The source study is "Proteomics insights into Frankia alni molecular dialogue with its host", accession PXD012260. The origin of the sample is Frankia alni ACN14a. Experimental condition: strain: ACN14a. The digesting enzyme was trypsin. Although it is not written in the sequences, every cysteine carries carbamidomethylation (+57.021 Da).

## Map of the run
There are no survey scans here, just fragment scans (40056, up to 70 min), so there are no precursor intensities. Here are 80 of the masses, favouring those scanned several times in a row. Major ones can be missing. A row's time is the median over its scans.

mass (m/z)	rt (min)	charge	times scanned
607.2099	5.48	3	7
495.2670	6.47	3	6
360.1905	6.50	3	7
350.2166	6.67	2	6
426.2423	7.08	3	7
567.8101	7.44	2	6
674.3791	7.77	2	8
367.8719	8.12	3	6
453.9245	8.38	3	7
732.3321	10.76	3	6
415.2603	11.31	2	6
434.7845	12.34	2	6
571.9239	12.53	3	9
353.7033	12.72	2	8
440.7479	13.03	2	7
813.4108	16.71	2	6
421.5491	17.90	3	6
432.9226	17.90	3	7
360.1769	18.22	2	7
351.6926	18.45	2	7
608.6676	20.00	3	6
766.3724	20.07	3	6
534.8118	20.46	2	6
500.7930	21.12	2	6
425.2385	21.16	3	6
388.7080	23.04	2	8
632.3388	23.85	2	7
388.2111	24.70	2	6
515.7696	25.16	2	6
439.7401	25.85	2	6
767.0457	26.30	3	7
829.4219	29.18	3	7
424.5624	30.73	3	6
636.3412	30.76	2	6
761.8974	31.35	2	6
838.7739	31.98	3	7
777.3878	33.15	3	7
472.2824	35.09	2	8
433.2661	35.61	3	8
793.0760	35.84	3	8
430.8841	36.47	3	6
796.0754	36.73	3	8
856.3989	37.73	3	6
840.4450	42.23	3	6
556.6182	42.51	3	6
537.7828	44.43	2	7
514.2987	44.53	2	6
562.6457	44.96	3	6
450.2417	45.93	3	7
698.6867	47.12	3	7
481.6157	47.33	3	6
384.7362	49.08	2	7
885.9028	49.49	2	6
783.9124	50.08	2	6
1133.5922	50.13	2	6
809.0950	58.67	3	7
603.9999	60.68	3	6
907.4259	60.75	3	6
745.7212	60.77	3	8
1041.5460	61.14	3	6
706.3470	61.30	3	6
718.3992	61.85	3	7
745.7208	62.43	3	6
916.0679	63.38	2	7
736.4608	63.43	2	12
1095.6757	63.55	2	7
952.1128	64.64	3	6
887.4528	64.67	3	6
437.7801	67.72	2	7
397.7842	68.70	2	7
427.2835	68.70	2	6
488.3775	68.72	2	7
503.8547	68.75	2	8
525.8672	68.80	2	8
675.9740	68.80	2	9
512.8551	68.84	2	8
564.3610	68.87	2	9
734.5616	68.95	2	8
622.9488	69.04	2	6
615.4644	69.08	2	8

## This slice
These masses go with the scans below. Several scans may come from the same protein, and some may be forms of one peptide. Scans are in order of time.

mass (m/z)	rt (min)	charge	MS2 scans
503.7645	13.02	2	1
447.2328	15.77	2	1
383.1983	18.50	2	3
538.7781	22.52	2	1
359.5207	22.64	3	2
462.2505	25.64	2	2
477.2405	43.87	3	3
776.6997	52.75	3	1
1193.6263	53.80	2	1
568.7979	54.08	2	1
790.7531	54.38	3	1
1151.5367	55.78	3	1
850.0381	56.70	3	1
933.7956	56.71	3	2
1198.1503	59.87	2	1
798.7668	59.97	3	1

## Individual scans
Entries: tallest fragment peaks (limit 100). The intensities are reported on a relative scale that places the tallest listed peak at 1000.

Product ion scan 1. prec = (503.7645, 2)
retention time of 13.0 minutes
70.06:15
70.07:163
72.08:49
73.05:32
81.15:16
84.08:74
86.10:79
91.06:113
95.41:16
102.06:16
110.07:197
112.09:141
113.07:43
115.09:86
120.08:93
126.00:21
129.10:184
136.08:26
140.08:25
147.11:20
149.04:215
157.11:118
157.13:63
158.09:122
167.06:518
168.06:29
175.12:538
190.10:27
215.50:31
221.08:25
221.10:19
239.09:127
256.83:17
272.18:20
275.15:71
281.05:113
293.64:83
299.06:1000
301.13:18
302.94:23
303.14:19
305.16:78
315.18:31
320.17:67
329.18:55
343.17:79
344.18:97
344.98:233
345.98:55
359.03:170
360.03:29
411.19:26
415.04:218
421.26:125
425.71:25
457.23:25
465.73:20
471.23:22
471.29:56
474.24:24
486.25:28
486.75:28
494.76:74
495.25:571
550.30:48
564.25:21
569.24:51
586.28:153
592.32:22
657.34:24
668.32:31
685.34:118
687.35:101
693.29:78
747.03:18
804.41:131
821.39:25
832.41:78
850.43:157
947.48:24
Proposed sequence: RYHEVFR
Assignment confidence: confident
Alternatives: -
Peak assignments:
y1+: 175.12
y3+: 421.26
y4+: 550.30
y5+: 687.35
y5++: 344.18
y6+: 850.43
y6++: 425.71
b2+: 320.17
b3+: 457.23
b4+: 586.28
b4++: 293.64
b5+: 685.34
b5++: 343.17
b6+: 832.41
y1-H2O+: 157.11
y1-NH3+: 158.09
y2-NH3+: 305.16
b2-NH3+: 303.14
b4-NH3+: 569.24
b5-NH3+: 668.32
a5+: 657.34
p-H2O++: 494.76
p-NH3++: 495.25
immonium V: 72.08
immonium E: 102.06
immonium H: 110.07
immonium R-NH3: 112.09
immonium F: 120.08
immonium Y: 136.08

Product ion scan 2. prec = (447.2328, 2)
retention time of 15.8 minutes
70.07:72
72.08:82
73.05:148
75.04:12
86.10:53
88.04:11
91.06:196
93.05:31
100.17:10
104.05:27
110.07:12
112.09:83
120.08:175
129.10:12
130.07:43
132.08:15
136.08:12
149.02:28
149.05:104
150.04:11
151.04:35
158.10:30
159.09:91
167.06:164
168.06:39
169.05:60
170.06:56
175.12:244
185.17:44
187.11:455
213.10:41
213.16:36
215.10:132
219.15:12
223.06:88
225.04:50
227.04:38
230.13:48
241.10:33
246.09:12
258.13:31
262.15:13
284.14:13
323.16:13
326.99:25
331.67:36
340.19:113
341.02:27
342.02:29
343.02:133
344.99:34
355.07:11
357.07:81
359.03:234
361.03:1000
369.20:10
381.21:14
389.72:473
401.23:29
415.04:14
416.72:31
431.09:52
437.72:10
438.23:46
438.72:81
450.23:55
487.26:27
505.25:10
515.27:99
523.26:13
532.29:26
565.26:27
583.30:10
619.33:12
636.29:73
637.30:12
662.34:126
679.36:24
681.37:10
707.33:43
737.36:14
Proposed sequence: DVFNSRR
Assignment confidence: fairly confident
Alternatives: -
Peak assignments:
y1+: 175.12
y4+: 532.29
y5+: 679.36
y5++: 340.19
y6++: 389.72
b2+: 215.10
y1-NH3+: 158.10
y3-NH3+: 401.23
y4-NH3+: 515.27
y5-NH3+: 662.34
y5-NH3++: 331.67
y6-NH3++: 381.21
a1+: 88.04
a2+: 187.11
p-H2O++: 438.23
p-NH3++: 438.72
immonium V: 72.08
immonium R-NH3: 112.09
immonium F: 120.08

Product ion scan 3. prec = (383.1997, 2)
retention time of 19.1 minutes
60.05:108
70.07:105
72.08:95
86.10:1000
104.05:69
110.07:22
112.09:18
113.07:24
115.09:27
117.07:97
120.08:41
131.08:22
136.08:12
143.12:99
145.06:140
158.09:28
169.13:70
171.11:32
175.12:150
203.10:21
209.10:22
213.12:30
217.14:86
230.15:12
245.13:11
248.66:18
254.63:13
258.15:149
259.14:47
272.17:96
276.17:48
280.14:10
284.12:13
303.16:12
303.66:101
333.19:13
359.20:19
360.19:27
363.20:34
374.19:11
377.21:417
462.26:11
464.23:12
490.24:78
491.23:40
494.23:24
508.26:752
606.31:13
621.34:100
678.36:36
Proposed sequence: SGLMTTR
Assignment confidence: confident
Alternatives: -
Peak assignments:
y1+: 175.12
y2+: 276.17
y3+: 377.21
y4+: 508.26
y4++: 254.63
y5+: 621.34
y6+: 678.36
b2+: 145.06
b3+: 258.15
y1-NH3+: 158.09
y2-NH3+: 259.14
y3-H2O+: 359.20
y3-NH3+: 360.19
y4-H2O+: 490.24
y4-NH3+: 491.23
a1+: 60.05
a2+: 117.07
a3+: 230.15
p-H2O++: 374.19
int(GL-CO): 143.12
int(GL): 171.11
int(TT): 203.10
int(LM-CO): 217.14
int(LM): 245.13
immonium L/I: 86.10
immonium M: 104.05
immonium R-NH3: 112.09

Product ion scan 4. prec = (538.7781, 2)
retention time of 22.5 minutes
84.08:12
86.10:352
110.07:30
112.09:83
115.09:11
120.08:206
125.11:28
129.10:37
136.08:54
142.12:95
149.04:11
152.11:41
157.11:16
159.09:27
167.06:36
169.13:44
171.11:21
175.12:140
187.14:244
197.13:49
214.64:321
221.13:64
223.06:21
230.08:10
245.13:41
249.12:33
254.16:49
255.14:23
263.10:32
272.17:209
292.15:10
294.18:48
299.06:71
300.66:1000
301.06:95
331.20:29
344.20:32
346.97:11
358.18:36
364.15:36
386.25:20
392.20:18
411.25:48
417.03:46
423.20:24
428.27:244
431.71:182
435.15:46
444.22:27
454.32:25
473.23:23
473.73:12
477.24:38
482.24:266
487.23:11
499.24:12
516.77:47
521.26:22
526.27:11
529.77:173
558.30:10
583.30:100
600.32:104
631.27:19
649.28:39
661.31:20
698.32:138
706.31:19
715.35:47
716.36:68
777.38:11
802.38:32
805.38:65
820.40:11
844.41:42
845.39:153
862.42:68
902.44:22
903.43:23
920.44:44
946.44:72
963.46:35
Proposed sequence: LTFDGDRPR
Assignment confidence: confident
Alternatives: -
Peak assignments:
y1+: 175.12
y2+: 272.17
y3+: 428.27
y5+: 600.32
y5++: 300.66
y6+: 715.35
y6++: 358.18
y7+: 862.42
y7++: 431.71
y8+: 963.46
y8++: 482.24
b4+: 477.24
b6+: 649.28
b7+: 805.38
b8+: 902.44
y1-H2O+: 157.11
y2-H2O+: 254.16
y2-NH3+: 255.14
y3-NH3+: 411.25
y4-NH3+: 526.27
y5-NH3+: 583.30
y5-NH3++: 292.15
y6-NH3+: 698.32
y7-H2O+: 844.41
y7-NH3+: 845.39
y7-NH3++: 423.20
y8-NH3+: 946.44
y8-H2O++: 473.23
y8-NH3++: 473.73
b2-H2O+: 197.13
b3-H2O+: 344.20
b6-H2O+: 631.27
a2+: 187.14
a7+: 777.38
p-H2O++: 529.77
int(TF-CO): 221.13
int(TF): 249.12
int(FD): 263.10
int(TFD): 364.15
int(FDGD): 435.15
immonium L/I: 86.10
immonium R-NH3: 112.09
immonium F: 120.08

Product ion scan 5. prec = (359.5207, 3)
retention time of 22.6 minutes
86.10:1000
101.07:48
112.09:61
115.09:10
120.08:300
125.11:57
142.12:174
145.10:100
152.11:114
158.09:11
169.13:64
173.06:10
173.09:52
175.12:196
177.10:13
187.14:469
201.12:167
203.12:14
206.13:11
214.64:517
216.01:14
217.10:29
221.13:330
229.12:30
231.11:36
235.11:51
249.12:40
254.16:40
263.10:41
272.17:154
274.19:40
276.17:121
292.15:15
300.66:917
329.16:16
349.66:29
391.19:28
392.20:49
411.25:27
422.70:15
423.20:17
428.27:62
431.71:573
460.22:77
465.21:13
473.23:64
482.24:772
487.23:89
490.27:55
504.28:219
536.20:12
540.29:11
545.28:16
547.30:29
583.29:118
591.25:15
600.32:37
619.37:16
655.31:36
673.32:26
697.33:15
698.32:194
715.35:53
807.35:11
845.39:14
Same neutral mass as scan 4, at another charge and at about the same time. Shared peaks include that scan's y1+, y2+, y3+, y5+, y5++, y6+, y7++ and y8++.
Proposed sequence: LTFDGDRPR
Assignment confidence: confident
Alternatives: -
Peak assignments:
y1+: 175.12
y2+: 272.17
y3+: 428.27
y3++: 214.64
y5+: 600.32
y5++: 300.66
y6+: 715.35
y7++: 431.71
y8++: 482.24
y1-NH3+: 158.09
y2-H2O+: 254.16
y3-NH3+: 411.25
y3-NH3++: 206.13
y5-NH3+: 583.29
y5-NH3++: 292.15
y6-H2O+: 697.33
y6-NH3+: 698.32
y6-NH3++: 349.66
y7-NH3+: 845.39
y7-H2O++: 422.70
y7-NH3++: 423.20
y8-H2O++: 473.23
a2+: 187.14
int(DG): 173.06
int(TF-CO): 221.13
int(TF-H2O): 231.11
int(FD-CO): 235.11
int(TF): 249.12
int(FD): 263.10
int(GDR): 329.16
immonium L/I: 86.10
immonium R-NH3: 112.09
immonium F: 120.08

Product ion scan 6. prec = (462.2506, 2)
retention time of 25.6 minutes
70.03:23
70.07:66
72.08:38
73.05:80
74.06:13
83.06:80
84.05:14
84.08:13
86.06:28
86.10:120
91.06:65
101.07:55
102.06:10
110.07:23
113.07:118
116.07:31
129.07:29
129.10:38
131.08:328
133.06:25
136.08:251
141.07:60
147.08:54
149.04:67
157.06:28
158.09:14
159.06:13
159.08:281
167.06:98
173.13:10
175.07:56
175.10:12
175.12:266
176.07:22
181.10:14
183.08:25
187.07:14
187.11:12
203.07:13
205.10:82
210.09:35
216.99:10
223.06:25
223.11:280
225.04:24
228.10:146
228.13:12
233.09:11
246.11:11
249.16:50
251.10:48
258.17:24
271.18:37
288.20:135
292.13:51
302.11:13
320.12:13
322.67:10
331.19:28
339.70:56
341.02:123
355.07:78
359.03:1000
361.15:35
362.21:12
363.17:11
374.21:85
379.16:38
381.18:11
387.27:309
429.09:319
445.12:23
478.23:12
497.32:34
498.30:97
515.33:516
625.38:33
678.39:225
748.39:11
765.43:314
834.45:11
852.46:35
Proposed sequence: ASSYQVLR
Assignment confidence: confident
Alternatives: -
Peak assignments:
y1+: 175.12
y2+: 288.20
y3+: 387.27
y4+: 515.33
y4++: 258.17
y5+: 678.39
y5++: 339.70
y6+: 765.43
y7+: 852.46
b2+: 159.08
b3+: 246.11
y1-NH3+: 158.09
y2-NH3+: 271.18
y4-H2O+: 497.32
y4-NH3+: 498.30
y5-NH3++: 331.19
y6-NH3+: 748.39
y6-H2O++: 374.21
y7-H2O+: 834.45
b2-H2O+: 141.07
b3-H2O+: 228.10
a2+: 131.08
int(SS-CO): 147.08
int(SS-H2O): 157.06
int(SS): 175.07
int(SY-CO): 223.11
int(QV): 228.13
int(SY-H2O): 233.09
int(SY): 251.10
int(YQ): 292.13
int(SYQ-H2O): 361.15
int(SYQ): 379.16
int(SYQV): 478.23
immonium V: 72.08
immonium Q-NH3: 84.05
immonium L/I: 86.10
immonium Q: 101.07
immonium Y: 136.08

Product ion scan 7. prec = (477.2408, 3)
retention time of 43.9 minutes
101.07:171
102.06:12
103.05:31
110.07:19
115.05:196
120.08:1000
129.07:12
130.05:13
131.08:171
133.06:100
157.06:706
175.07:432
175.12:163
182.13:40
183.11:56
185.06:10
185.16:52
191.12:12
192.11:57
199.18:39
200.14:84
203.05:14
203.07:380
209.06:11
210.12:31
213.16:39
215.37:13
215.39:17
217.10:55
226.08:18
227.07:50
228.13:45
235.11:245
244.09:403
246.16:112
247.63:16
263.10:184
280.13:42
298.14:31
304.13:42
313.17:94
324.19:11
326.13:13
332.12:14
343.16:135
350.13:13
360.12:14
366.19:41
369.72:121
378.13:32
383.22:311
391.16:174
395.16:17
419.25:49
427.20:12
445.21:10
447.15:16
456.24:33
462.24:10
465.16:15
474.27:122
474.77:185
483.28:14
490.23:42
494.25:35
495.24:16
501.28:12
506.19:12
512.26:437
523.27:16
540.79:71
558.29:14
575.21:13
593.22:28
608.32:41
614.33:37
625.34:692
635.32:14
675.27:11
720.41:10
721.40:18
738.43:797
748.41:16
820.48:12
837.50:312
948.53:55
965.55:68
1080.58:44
Proposed sequence: SDFDQVLLEHAR
Assignment confidence: confident
Alternatives: -
Peak assignments:
y1+: 175.12
y2+: 246.16
y3+: 383.22
y3++: 192.11
y4+: 512.26
y5+: 625.34
y5++: 313.17
y6+: 738.43
y6++: 369.72
y7+: 837.50
y7++: 419.25
y8+: 965.55
y8++: 483.28
y9+: 1080.58
y9++: 540.79
y10++: 614.33
b2+: 203.07
b3+: 350.13
b4+: 465.16
b5+: 593.22
y3-NH3+: 366.19
y4-H2O+: 494.25
y4-H2O++: 247.63
y5-NH3+: 608.32
y6-H2O+: 720.41
y6-NH3+: 721.40
y8-NH3+: 948.53
y8-H2O++: 474.27
y8-NH3++: 474.77
b2-H2O+: 185.06
b3-H2O+: 332.12
b4-H2O+: 447.15
b5-H2O+: 575.21
a2+: 175.07
int(VL-CO): 185.16
int(QV-CO): 200.14
int(VL): 213.16
int(QV): 228.13
int(DF-CO): 235.11
int(DQ): 244.09
int(DF): 263.10
int(DQV): 343.16
int(DFD): 378.13
int(FDQ): 391.16
int(DQVL): 456.24
int(FDQV): 490.23
int(DFDQ): 506.19
immonium Q: 101.07
immonium E: 102.06
immonium H: 110.07
immonium F: 120.08

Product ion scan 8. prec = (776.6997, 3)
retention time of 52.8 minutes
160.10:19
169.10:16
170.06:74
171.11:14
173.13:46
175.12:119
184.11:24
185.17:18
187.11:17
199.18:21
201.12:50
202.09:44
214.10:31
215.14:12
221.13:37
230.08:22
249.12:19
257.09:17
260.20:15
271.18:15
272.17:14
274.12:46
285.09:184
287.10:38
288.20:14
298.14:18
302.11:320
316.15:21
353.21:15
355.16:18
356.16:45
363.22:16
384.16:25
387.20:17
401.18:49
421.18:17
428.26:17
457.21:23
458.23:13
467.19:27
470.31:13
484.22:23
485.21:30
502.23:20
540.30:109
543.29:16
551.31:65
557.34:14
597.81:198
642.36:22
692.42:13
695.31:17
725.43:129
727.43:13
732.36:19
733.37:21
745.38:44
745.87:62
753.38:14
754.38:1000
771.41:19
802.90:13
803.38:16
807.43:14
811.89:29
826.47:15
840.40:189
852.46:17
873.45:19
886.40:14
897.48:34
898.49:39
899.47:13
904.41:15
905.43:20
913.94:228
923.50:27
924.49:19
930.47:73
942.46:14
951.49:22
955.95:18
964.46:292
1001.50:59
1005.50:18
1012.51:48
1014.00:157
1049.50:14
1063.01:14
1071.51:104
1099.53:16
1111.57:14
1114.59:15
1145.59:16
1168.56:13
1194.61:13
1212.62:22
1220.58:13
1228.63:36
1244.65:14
Relative to scan 6, the neutral mass is about 1404.59 Da heavier. Shared peaks include scan 6's y1+, y2+ and y7+.
Proposed sequence: WDVTFGDPTDDRASSYQVLR
Assignment confidence: confident
Alternatives: -
Peak assignments:
y1+: 175.12
y2+: 288.20
y7+: 852.46
y8+: 923.50
y9++: 540.30
y10++: 597.81
y13++: 754.38
y14++: 811.89
y15++: 840.40
y16++: 913.94
y17++: 964.46
y18++: 1014.00
y19++: 1071.51
b2+: 302.11
b3+: 401.18
b4+: 502.23
y2-NH3+: 271.18
y13-H2O++: 745.38
y13-NH3++: 745.87
y14-NH3++: 803.38
y16-NH3++: 905.43
y17-NH3++: 955.95
y19-NH3++: 1063.01
b4-H2O+: 484.22
a2+: 274.12
int(VT-CO): 173.13
int(VT): 201.12
int(TF-CO): 221.13
int(TF): 249.12
int(DVT-H2O): 298.14
int(DVT): 316.15

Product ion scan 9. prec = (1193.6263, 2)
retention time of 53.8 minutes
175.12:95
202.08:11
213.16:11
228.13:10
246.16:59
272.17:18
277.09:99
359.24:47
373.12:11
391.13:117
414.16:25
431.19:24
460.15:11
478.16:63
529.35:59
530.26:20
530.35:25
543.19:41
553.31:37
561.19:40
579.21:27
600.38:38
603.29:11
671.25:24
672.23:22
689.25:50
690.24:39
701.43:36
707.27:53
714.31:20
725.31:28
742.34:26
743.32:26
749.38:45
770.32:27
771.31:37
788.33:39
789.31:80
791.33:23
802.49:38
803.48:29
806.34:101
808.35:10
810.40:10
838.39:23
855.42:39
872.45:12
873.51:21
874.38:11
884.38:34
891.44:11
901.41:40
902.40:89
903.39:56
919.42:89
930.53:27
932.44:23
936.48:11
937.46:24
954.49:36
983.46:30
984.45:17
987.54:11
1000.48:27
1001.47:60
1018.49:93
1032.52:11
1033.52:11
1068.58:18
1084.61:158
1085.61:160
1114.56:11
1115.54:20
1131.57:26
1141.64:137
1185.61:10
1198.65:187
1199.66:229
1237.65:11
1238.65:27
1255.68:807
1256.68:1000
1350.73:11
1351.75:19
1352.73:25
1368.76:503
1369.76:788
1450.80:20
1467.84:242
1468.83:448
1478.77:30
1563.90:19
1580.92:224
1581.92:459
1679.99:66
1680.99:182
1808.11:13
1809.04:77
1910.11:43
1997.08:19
Proposed sequence: M(ox)ENSTQVLVIGGGPGGATTAGLLAR
Assignment confidence: confident
Alternatives: -
Peak assignments:
y1+: 175.12
y2+: 246.16
y3+: 359.24
y5+: 529.35
y6+: 600.38
y7+: 701.43
y9+: 873.51
y10+: 930.53
y12+: 1084.61
y13+: 1141.64
y14+: 1198.65
y15+: 1255.68
y16+: 1368.76
y17+: 1467.84
y18+: 1580.92
y19+: 1679.99
b2+: 277.09
b3+: 391.13
b4+: 478.16
b5+: 579.21
b6+: 707.27
b7+: 806.34
b8+: 919.42
b9+: 1018.49
b10+: 1131.57
y15-NH3+: 1238.65
y17-NH3+: 1450.80
y18-NH3+: 1563.90
b3-H2O+: 373.12
b4-CH4SO+: 414.16
b4-H2O+: 460.15
b5-H2O+: 561.19
b6-H2O+: 689.25
b6-NH3+: 690.24
b7-CH4SO+: 742.34
b7-H2O+: 788.33
b7-NH3+: 789.31
b8-CH4SO+: 855.42
b8-H2O+: 901.41
b8-NH3+: 902.40
b9-CH4SO+: 954.49
b9-H2O+: 1000.48
b9-NH3+: 1001.47
b10-NH3+: 1114.56
int(NS): 202.08
int(VL): 213.16
int(QV): 228.13
int(NSTQ): 431.19
y12+ 13C: 1085.61
y14+ 13C: 1199.66
y15+ 13C: 1256.68
y16+ 13C: 1369.76

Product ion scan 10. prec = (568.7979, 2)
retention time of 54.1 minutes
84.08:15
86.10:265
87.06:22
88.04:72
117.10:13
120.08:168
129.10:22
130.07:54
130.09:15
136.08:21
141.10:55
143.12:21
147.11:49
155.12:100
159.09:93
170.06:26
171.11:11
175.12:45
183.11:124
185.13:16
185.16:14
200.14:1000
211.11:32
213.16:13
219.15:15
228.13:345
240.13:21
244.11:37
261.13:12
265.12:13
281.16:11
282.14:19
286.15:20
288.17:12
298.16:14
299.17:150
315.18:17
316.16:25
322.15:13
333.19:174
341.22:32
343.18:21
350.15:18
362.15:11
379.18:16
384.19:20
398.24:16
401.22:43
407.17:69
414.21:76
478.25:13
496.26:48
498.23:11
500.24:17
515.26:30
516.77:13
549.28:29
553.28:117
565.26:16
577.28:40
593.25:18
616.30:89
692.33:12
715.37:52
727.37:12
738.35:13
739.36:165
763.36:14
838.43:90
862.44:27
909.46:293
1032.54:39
Proposed sequence: NIAVWGYWK
Assignment confidence: confident
Alternatives: -
Peak assignments:
y1+: 147.11
y2+: 333.19
y3+: 496.26
y4+: 553.28
y5+: 739.36
y6+: 838.43
y7+: 909.46
b2+: 228.13
b3+: 299.17
b4+: 398.24
y1-H2O+: 129.10
y1-NH3+: 130.09
y2-H2O+: 315.18
y2-NH3+: 316.16
y3-H2O+: 478.25
b2-NH3+: 211.11
b3-H2O+: 281.16
b3-NH3+: 282.14
a1+: 87.06
a2+: 200.14
int(AV-CO): 143.12
int(AV): 171.11
int(IA): 185.13
int(WG): 244.11
int(VW): 286.15
int(YW-CO): 322.15
int(VWG): 343.18
int(YW): 350.15
int(WGY): 407.17
int(AVWG): 414.21
int(WGYW): 593.25
immonium K-NH3: 84.08
immonium L/I: 86.10
immonium Y: 136.08
immonium W: 159.09
Likely interfering peptide: VQLVGDDLFVTNPER (3+), giving y1+ 175.12, b3+ 341.22, y3+ 401.22, y4+ 515.26, y5+ 616.30, y6+ 715.37, b7+ 727.37, y7+ 862.44

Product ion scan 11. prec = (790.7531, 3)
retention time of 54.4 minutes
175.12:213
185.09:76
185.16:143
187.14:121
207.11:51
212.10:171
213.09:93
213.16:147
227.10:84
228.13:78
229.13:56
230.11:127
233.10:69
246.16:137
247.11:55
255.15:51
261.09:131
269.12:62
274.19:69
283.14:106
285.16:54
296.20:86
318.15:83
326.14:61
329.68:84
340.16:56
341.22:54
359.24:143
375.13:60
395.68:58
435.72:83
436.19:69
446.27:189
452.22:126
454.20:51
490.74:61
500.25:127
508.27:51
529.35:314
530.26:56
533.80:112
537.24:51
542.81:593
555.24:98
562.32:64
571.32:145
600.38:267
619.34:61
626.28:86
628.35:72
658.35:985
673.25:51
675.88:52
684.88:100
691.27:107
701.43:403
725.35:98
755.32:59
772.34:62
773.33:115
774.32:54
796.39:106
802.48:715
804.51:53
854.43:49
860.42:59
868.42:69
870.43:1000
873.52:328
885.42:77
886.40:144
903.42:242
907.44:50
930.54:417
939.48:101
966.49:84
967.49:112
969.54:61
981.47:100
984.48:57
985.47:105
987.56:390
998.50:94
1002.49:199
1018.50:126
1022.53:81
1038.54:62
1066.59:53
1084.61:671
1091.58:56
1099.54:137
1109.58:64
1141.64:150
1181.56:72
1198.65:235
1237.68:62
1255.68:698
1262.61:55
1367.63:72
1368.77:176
Compared with scan 9, the neutral mass is about 16.00 Da lighter. Recurring here: scan 9's y7+, y9+, y10+, y12+, y13+, y14+, y15+ and y16+. Shifted by that mass: scan 9's b2+ to 261.09, b6+ to 691.27, b8+ to 903.42, b9+ to 1002.49.
Proposed sequence: MENSTQVLVIGGGPGGATTAGLLAR
Assignment confidence: confident
Alternatives: -
Peak assignments:
y1+: 175.12
y2+: 246.16
y3+: 359.24
y5+: 529.35
y6+: 600.38
y7+: 701.43
y8+: 802.48
y9+: 873.52
y10+: 930.54
y11+: 987.56
y12+: 1084.61
y12++: 542.81
y13+: 1141.64
y13++: 571.32
y14+: 1198.65
y15+: 1255.68
y16+: 1368.77
y16++: 684.88
b2+: 261.09
b6+: 691.27
b8+: 903.42
b9+: 1002.49
y2-NH3+: 229.13
y11-H2O+: 969.54
y12-H2O++: 533.80
y13-H2O++: 562.32
y15-H2O++: 619.34
y16-H2O++: 675.88
b7-H2O+: 772.34
b8-H2O+: 885.42
b8-NH3+: 886.40
b9-H2O+: 984.48
b9-NH3+: 985.47
a2+: 233.10
int(VL-CO): 185.16
int(GGP): 212.10
int(VL): 213.16
int(QV): 228.13
int(TQ): 230.11
int(GGGP): 269.12
int(PGGA): 283.14
int(IGGG): 285.16
int(QVL): 341.22

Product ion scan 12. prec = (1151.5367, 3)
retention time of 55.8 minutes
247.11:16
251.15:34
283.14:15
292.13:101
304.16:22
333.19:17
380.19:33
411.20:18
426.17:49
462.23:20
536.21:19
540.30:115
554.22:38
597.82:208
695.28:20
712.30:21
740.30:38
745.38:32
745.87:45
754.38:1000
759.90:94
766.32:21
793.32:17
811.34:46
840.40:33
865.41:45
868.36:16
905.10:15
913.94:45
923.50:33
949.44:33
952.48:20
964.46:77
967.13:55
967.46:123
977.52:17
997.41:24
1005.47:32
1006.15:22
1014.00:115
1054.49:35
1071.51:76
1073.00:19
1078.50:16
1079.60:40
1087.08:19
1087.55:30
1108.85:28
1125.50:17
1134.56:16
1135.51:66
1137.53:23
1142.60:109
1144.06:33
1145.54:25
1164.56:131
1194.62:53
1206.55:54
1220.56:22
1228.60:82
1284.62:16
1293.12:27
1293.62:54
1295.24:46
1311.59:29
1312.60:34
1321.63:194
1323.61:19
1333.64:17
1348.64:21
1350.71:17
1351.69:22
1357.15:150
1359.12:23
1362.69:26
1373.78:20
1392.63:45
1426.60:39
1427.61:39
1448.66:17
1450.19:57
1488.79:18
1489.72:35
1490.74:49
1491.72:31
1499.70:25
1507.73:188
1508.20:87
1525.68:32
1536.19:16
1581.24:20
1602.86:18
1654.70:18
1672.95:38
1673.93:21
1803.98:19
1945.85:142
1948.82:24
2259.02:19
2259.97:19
Against scan 8, this peptide measures about 1124.51 Da heavier. Shared peaks include scan 8's y9++, y10++, y13++, y15++, y16++, y17++, y18++ and y19++. Shifted by that mass: scan 8's b2+ to 1426.60 (b12+ here), b3+ to 1525.68 (b13+ here).
Proposed sequence: GAYFDWAGEKWDVTFGDPTDDRASSYQVLR
Assignment confidence: confident
Alternatives: -
Peak assignments:
y8+: 923.50
y9+: 1079.60
y9++: 540.30
y10+: 1194.62
y10++: 597.82
y13++: 754.38
y15++: 840.40
y16++: 913.94
y17++: 964.46
y18++: 1014.00
y19++: 1071.51
y20++: 1164.56
y21++: 1228.60
y22++: 1293.12
y23++: 1321.63
y24++: 1357.15
y25++: 1450.19
y27++: 1581.24
y27+++: 1054.49
y28+++: 1108.85
b3+: 292.13
b5+: 554.22
b6+: 740.30
b7+: 811.34
b8+: 868.36
b9+: 997.41
b10+: 1125.50
b11+: 1311.59
b12+: 1426.60
b13+: 1525.68
b17+: 1945.85
y13-H2O+: 1489.72
y13-NH3+: 1490.74
y13-H2O++: 745.38
y13-NH3++: 745.87
y18-NH3++: 1005.47
y22-NH3++: 1284.62
y24-NH3++: 1348.64
b5-H2O+: 536.21
b7-H2O+: 793.32
p-H2O+++: 1145.54
int(YFD): 426.17
y22++ 13C: 1293.62
b11+ 13C: 1312.60
b12+ 13C: 1427.61

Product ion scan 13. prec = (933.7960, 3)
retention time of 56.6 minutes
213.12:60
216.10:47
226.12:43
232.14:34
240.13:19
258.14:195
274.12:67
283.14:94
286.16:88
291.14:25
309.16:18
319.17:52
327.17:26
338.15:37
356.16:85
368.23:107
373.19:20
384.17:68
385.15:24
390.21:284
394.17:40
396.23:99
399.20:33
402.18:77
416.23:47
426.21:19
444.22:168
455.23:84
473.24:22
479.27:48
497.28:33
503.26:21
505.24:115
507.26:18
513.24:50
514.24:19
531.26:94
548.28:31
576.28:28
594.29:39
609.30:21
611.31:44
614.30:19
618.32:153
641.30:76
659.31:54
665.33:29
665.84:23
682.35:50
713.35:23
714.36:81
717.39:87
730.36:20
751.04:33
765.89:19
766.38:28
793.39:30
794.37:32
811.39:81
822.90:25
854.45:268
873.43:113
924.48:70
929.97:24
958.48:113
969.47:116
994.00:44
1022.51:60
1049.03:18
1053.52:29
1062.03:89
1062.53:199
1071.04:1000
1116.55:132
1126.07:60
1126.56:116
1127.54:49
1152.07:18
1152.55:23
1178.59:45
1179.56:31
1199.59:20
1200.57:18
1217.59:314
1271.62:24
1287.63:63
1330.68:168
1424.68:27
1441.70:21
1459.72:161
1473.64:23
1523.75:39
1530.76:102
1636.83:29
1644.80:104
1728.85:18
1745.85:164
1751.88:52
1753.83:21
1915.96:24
Proposed sequence: SAVWSQPGAGITNAEITFDHVIDASGR
Assignment confidence: confident
Alternatives: -
Peak assignments:
y2+: 232.14
y3+: 319.17
y4+: 390.21
y5+: 505.24
y6+: 618.32
y7+: 717.39
y8+: 854.45
y9+: 969.47
y10+: 1116.55
y11+: 1217.59
y11++: 609.30
y12+: 1330.68
y12++: 665.84
y13+: 1459.72
y13++: 730.36
y14+: 1530.76
y15+: 1644.80
y15++: 822.90
y16+: 1745.85
y16++: 873.43
y17++: 929.97
y18+: 1915.96
y18++: 958.48
y19++: 994.00
y20++: 1022.51
y21++: 1071.04
y23++: 1178.59
y24++: 1271.62
b3+: 258.14
b4+: 444.22
b5+: 531.26
b6+: 659.31
y4-NH3+: 373.19
y11-H2O+: 1199.59
y11-NH3+: 1200.57
y13-H2O+: 1441.70
y21-H2O++: 1062.03
y21-NH3++: 1062.53
y22-NH3++: 1126.56
b3-H2O+: 240.13
b4-H2O+: 426.21
b5-H2O+: 513.24
b6-H2O+: 641.30
a4+: 416.23
a5+: 503.26
int(SQ): 216.10
int(QP): 226.12
int(WS): 274.12
int(QPG): 283.14
int(VW): 286.16
int(WSQ-H2O): 384.17
int(PGAGI): 396.23
int(WSQ): 402.18

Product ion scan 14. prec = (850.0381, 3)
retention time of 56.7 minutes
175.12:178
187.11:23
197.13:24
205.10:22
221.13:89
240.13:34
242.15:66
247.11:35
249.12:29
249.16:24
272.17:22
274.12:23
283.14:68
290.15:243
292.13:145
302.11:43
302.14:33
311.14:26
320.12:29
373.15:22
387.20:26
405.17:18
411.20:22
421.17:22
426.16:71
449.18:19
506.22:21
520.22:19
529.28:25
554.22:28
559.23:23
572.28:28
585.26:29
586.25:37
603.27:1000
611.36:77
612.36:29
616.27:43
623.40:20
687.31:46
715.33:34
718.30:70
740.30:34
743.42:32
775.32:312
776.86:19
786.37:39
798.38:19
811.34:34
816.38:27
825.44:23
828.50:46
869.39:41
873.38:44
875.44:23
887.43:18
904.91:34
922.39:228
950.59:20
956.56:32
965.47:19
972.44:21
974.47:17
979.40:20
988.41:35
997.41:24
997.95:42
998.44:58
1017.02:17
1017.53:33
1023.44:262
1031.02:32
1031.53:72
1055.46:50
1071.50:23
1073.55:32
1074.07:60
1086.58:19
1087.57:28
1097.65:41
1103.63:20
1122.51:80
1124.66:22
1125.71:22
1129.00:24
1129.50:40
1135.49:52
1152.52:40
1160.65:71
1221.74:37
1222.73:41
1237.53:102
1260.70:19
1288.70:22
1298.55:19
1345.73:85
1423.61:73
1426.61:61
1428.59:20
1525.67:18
Compared with scan 12, this peptide measures about 904.50 Da lighter. Shared peaks include that scan's b3+, b6+, b7+, b9+, b12+ and b13+. Moved by the same mass, divided by the ion's charge: scan 12's y23++ to 869.39 (y15++ here), y24++ to 904.91 (y16++ here), y25++ to 997.95 (y17++ here), y27++ to 1129.00 (y19++ here).
Proposed sequence: GAYFDWAGEKWDVTFGDPTDDR
Assignment confidence: confident
Alternatives: -
Peak assignments:
y1+: 175.12
y2+: 290.15
y4+: 506.22
y5+: 603.27
y5++: 302.14
y6+: 718.30
y7+: 775.32
y8+: 922.39
y9+: 1023.44
y10+: 1122.51
y11+: 1237.53
y12+: 1423.61
y15++: 869.39
y16++: 904.91
y17++: 997.95
y18++: 1055.46
y19++: 1129.00
b3+: 292.13
b6+: 740.30
b7+: 811.34
b9+: 997.41
b12+: 1426.61
b13+: 1525.67
y5-H2O+: 585.26
y5-NH3+: 586.25
b3-H2O+: 274.12
b9-H2O+: 979.40
int(FG): 205.10
int(TF-CO): 221.13
int(TF): 249.12
int(YF-CO): 283.14
int(DW): 302.11
int(YF): 311.14
int(FGD): 320.12
int(TFGD): 421.17
int(YFD): 426.16
int(FDWA): 520.22
int(KWDV): 529.28
y17++ 13C: 998.44
y19++ 13C: 1129.50
Likely interfering peptide: VAAIGQGFQGGLAELIR (2+), giving b3+ 242.15, y8+ 828.50, y10+ 1103.63, y11+ 1160.65, y12+ 1288.70, y13+ 1345.73

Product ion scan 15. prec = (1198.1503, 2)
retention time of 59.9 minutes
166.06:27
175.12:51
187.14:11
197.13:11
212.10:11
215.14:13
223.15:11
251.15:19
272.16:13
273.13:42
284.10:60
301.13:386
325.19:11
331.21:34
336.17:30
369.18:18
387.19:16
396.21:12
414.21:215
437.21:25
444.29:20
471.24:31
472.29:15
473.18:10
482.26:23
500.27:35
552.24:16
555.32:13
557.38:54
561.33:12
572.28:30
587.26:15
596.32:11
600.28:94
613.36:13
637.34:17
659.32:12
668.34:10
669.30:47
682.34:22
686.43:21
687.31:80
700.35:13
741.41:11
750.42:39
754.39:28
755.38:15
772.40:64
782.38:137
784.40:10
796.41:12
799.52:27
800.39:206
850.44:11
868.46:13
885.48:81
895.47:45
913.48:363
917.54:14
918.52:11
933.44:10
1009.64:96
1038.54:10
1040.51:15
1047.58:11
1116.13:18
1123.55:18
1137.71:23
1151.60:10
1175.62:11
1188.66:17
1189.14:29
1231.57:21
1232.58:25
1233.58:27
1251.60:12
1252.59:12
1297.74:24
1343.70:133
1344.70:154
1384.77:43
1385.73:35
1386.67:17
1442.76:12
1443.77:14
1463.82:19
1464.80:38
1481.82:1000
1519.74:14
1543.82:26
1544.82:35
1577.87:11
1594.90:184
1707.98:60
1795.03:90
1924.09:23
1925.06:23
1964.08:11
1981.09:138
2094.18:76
Proposed sequence: YHIGESLLPSCQPILELLGVR picked at isotope +1
Assignment confidence: confident
Alternatives: -
Peak assignments:
y1+: 175.12
y3+: 331.21
y4+: 444.29
y5+: 557.38
y6+: 686.43
y7+: 799.52
y9+: 1009.64
y10+: 1137.71
y11+: 1297.74
y12+: 1384.77
y13+: 1481.82
y13++: 741.41
y14+: 1594.90
y15+: 1707.98
y16+: 1795.03
y17+: 1924.09
y18+: 1981.09
y19+: 2094.18
y19++: 1047.58
y20++: 1116.13
b2+: 301.13
b3+: 414.21
b4+: 471.24
b5+: 600.28
b6+: 687.31
b7+: 800.39
b8+: 913.48
y13-H2O+: 1463.82
y13-NH3+: 1464.80
y14-NH3+: 1577.87
y18-NH3+: 1964.08
b3-H2O+: 396.21
b6-H2O+: 669.30
b7-H2O+: 782.38
b8-H2O+: 895.47
a2+: 273.13
a5+: 572.28
a6+: 659.32
a7+: 772.40
a8+: 885.48
p-H2O++: 1188.66
p-NH3++: 1189.14
int(HI-CO): 223.15
int(HI): 251.15
int(IGES): 387.19
int(HIGE): 437.21
int(PSCQ): 473.18

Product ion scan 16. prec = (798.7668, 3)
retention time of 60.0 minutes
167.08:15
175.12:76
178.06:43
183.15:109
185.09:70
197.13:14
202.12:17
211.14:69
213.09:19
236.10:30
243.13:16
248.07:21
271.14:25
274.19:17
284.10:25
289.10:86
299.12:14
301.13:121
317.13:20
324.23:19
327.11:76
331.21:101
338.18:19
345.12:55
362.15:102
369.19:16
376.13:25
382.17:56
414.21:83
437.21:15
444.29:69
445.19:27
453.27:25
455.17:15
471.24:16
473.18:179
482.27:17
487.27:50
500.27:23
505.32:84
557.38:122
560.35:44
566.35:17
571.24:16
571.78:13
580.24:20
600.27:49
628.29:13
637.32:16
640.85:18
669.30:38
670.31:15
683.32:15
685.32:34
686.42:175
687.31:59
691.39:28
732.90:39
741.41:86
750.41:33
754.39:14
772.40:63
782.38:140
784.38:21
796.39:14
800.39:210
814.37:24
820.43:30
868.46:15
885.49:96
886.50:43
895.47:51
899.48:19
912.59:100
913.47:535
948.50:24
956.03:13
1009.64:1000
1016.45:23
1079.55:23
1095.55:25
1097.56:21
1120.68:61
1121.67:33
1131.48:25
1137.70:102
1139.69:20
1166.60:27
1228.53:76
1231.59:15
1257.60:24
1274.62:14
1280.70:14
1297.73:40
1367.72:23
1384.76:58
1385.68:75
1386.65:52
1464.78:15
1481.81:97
Proposed sequence: YHIGESLLPSCQPILELLGVR
Assignment confidence: confident
Alternatives: -
Peak assignments:
y1+: 175.12
y2+: 274.19
y3+: 331.21
y4+: 444.29
y5+: 557.38
y6+: 686.42
y8+: 912.59
y9+: 1009.64
y9++: 505.32
y10+: 1137.70
y11+: 1297.73
y12+: 1384.76
y13+: 1481.81
y13++: 741.41
b2+: 301.13
b3+: 414.21
b4+: 471.24
b5+: 600.27
b6+: 687.31
b7+: 800.39
b8+: 913.47
b10+: 1097.56
b11+: 1257.60
y10-NH3+: 1120.68
y10-H2O++: 560.35
y11-NH3+: 1280.70
y11-NH3++: 640.85
y13-NH3+: 1464.78
y13-NH3++: 732.90
b6-H2O+: 669.30
b7-H2O+: 782.38
b8-H2O+: 895.47
b10-H2O+: 1079.55
a7+: 772.40
a8+: 885.49
int(PS-H2O): 167.08
int(LP-CO): 183.15
int(PS): 185.09
int(LP): 211.14
int(LE): 243.13
int(SC): 248.07
int(CQ): 289.10
int(LLP): 324.23
int(PSC-H2O): 327.11
int(PSC): 345.12
int(SCQ): 376.13
int(HIGE): 437.21
int(PILE): 453.27
int(PSCQ): 473.18
int(PILEL): 566.35
int(PSCQPI): 683.32

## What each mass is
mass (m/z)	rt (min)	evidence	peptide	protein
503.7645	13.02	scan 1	RYHEVFR	Halogenase (Q0RGW0)
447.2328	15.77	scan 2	DVFNSRR	Halogenase (Q0RGW0)
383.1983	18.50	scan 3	SGLMTTR	Halogenase (Q0RGW0)
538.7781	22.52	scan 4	LTFDGDRPR	Halogenase (Q0RGW0)
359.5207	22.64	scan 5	LTFDGDRPR	Halogenase (Q0RGW0)
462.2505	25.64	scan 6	ASSYQVLR	Halogenase (Q0RGW0)
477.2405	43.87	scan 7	SDFDQVLLEHAR	Halogenase (Q0RGW0)
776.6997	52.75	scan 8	WDVTFGDPTDDRASSYQVLR	Halogenase (Q0RGW0)
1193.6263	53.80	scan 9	M(ox)ENSTQVLVIGGGPGGATTAGLLAR	Halogenase (Q0RGW0)
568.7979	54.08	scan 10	NIAVWGYWK	Halogenase (Q0RGW0)
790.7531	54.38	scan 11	MENSTQVLVIGGGPGGATTAGLLAR	Halogenase (Q0RGW0)
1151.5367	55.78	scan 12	GAYFDWAGEKWDVTFGDPTDDRASSYQVLR	Halogenase (Q0RGW0)
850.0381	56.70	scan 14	GAYFDWAGEKWDVTFGDPTDDR	Halogenase (Q0RGW0)
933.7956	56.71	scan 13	SAVWSQPGAGITNAEITFDHVIDASGR	Halogenase (Q0RGW0)
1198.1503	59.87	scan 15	YHIGESLLPSCQPILELLGVR picked at isotope +1	Halogenase (Q0RGW0)
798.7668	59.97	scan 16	YHIGESLLPSCQPILELLGVR	Halogenase (Q0RGW0)

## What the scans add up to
- Scans 1, 2, 3, 4, 5, 6, 7, 8, 9, 10, 11, 12, 13, 14, 15 and 16: 13 peptides of Halogenase (FRAAL4634, Q0RGW0). These scans cover residues 1-25, 41-61, 74-115, 130-172, 178-193 and 235-241 of its 501 residues.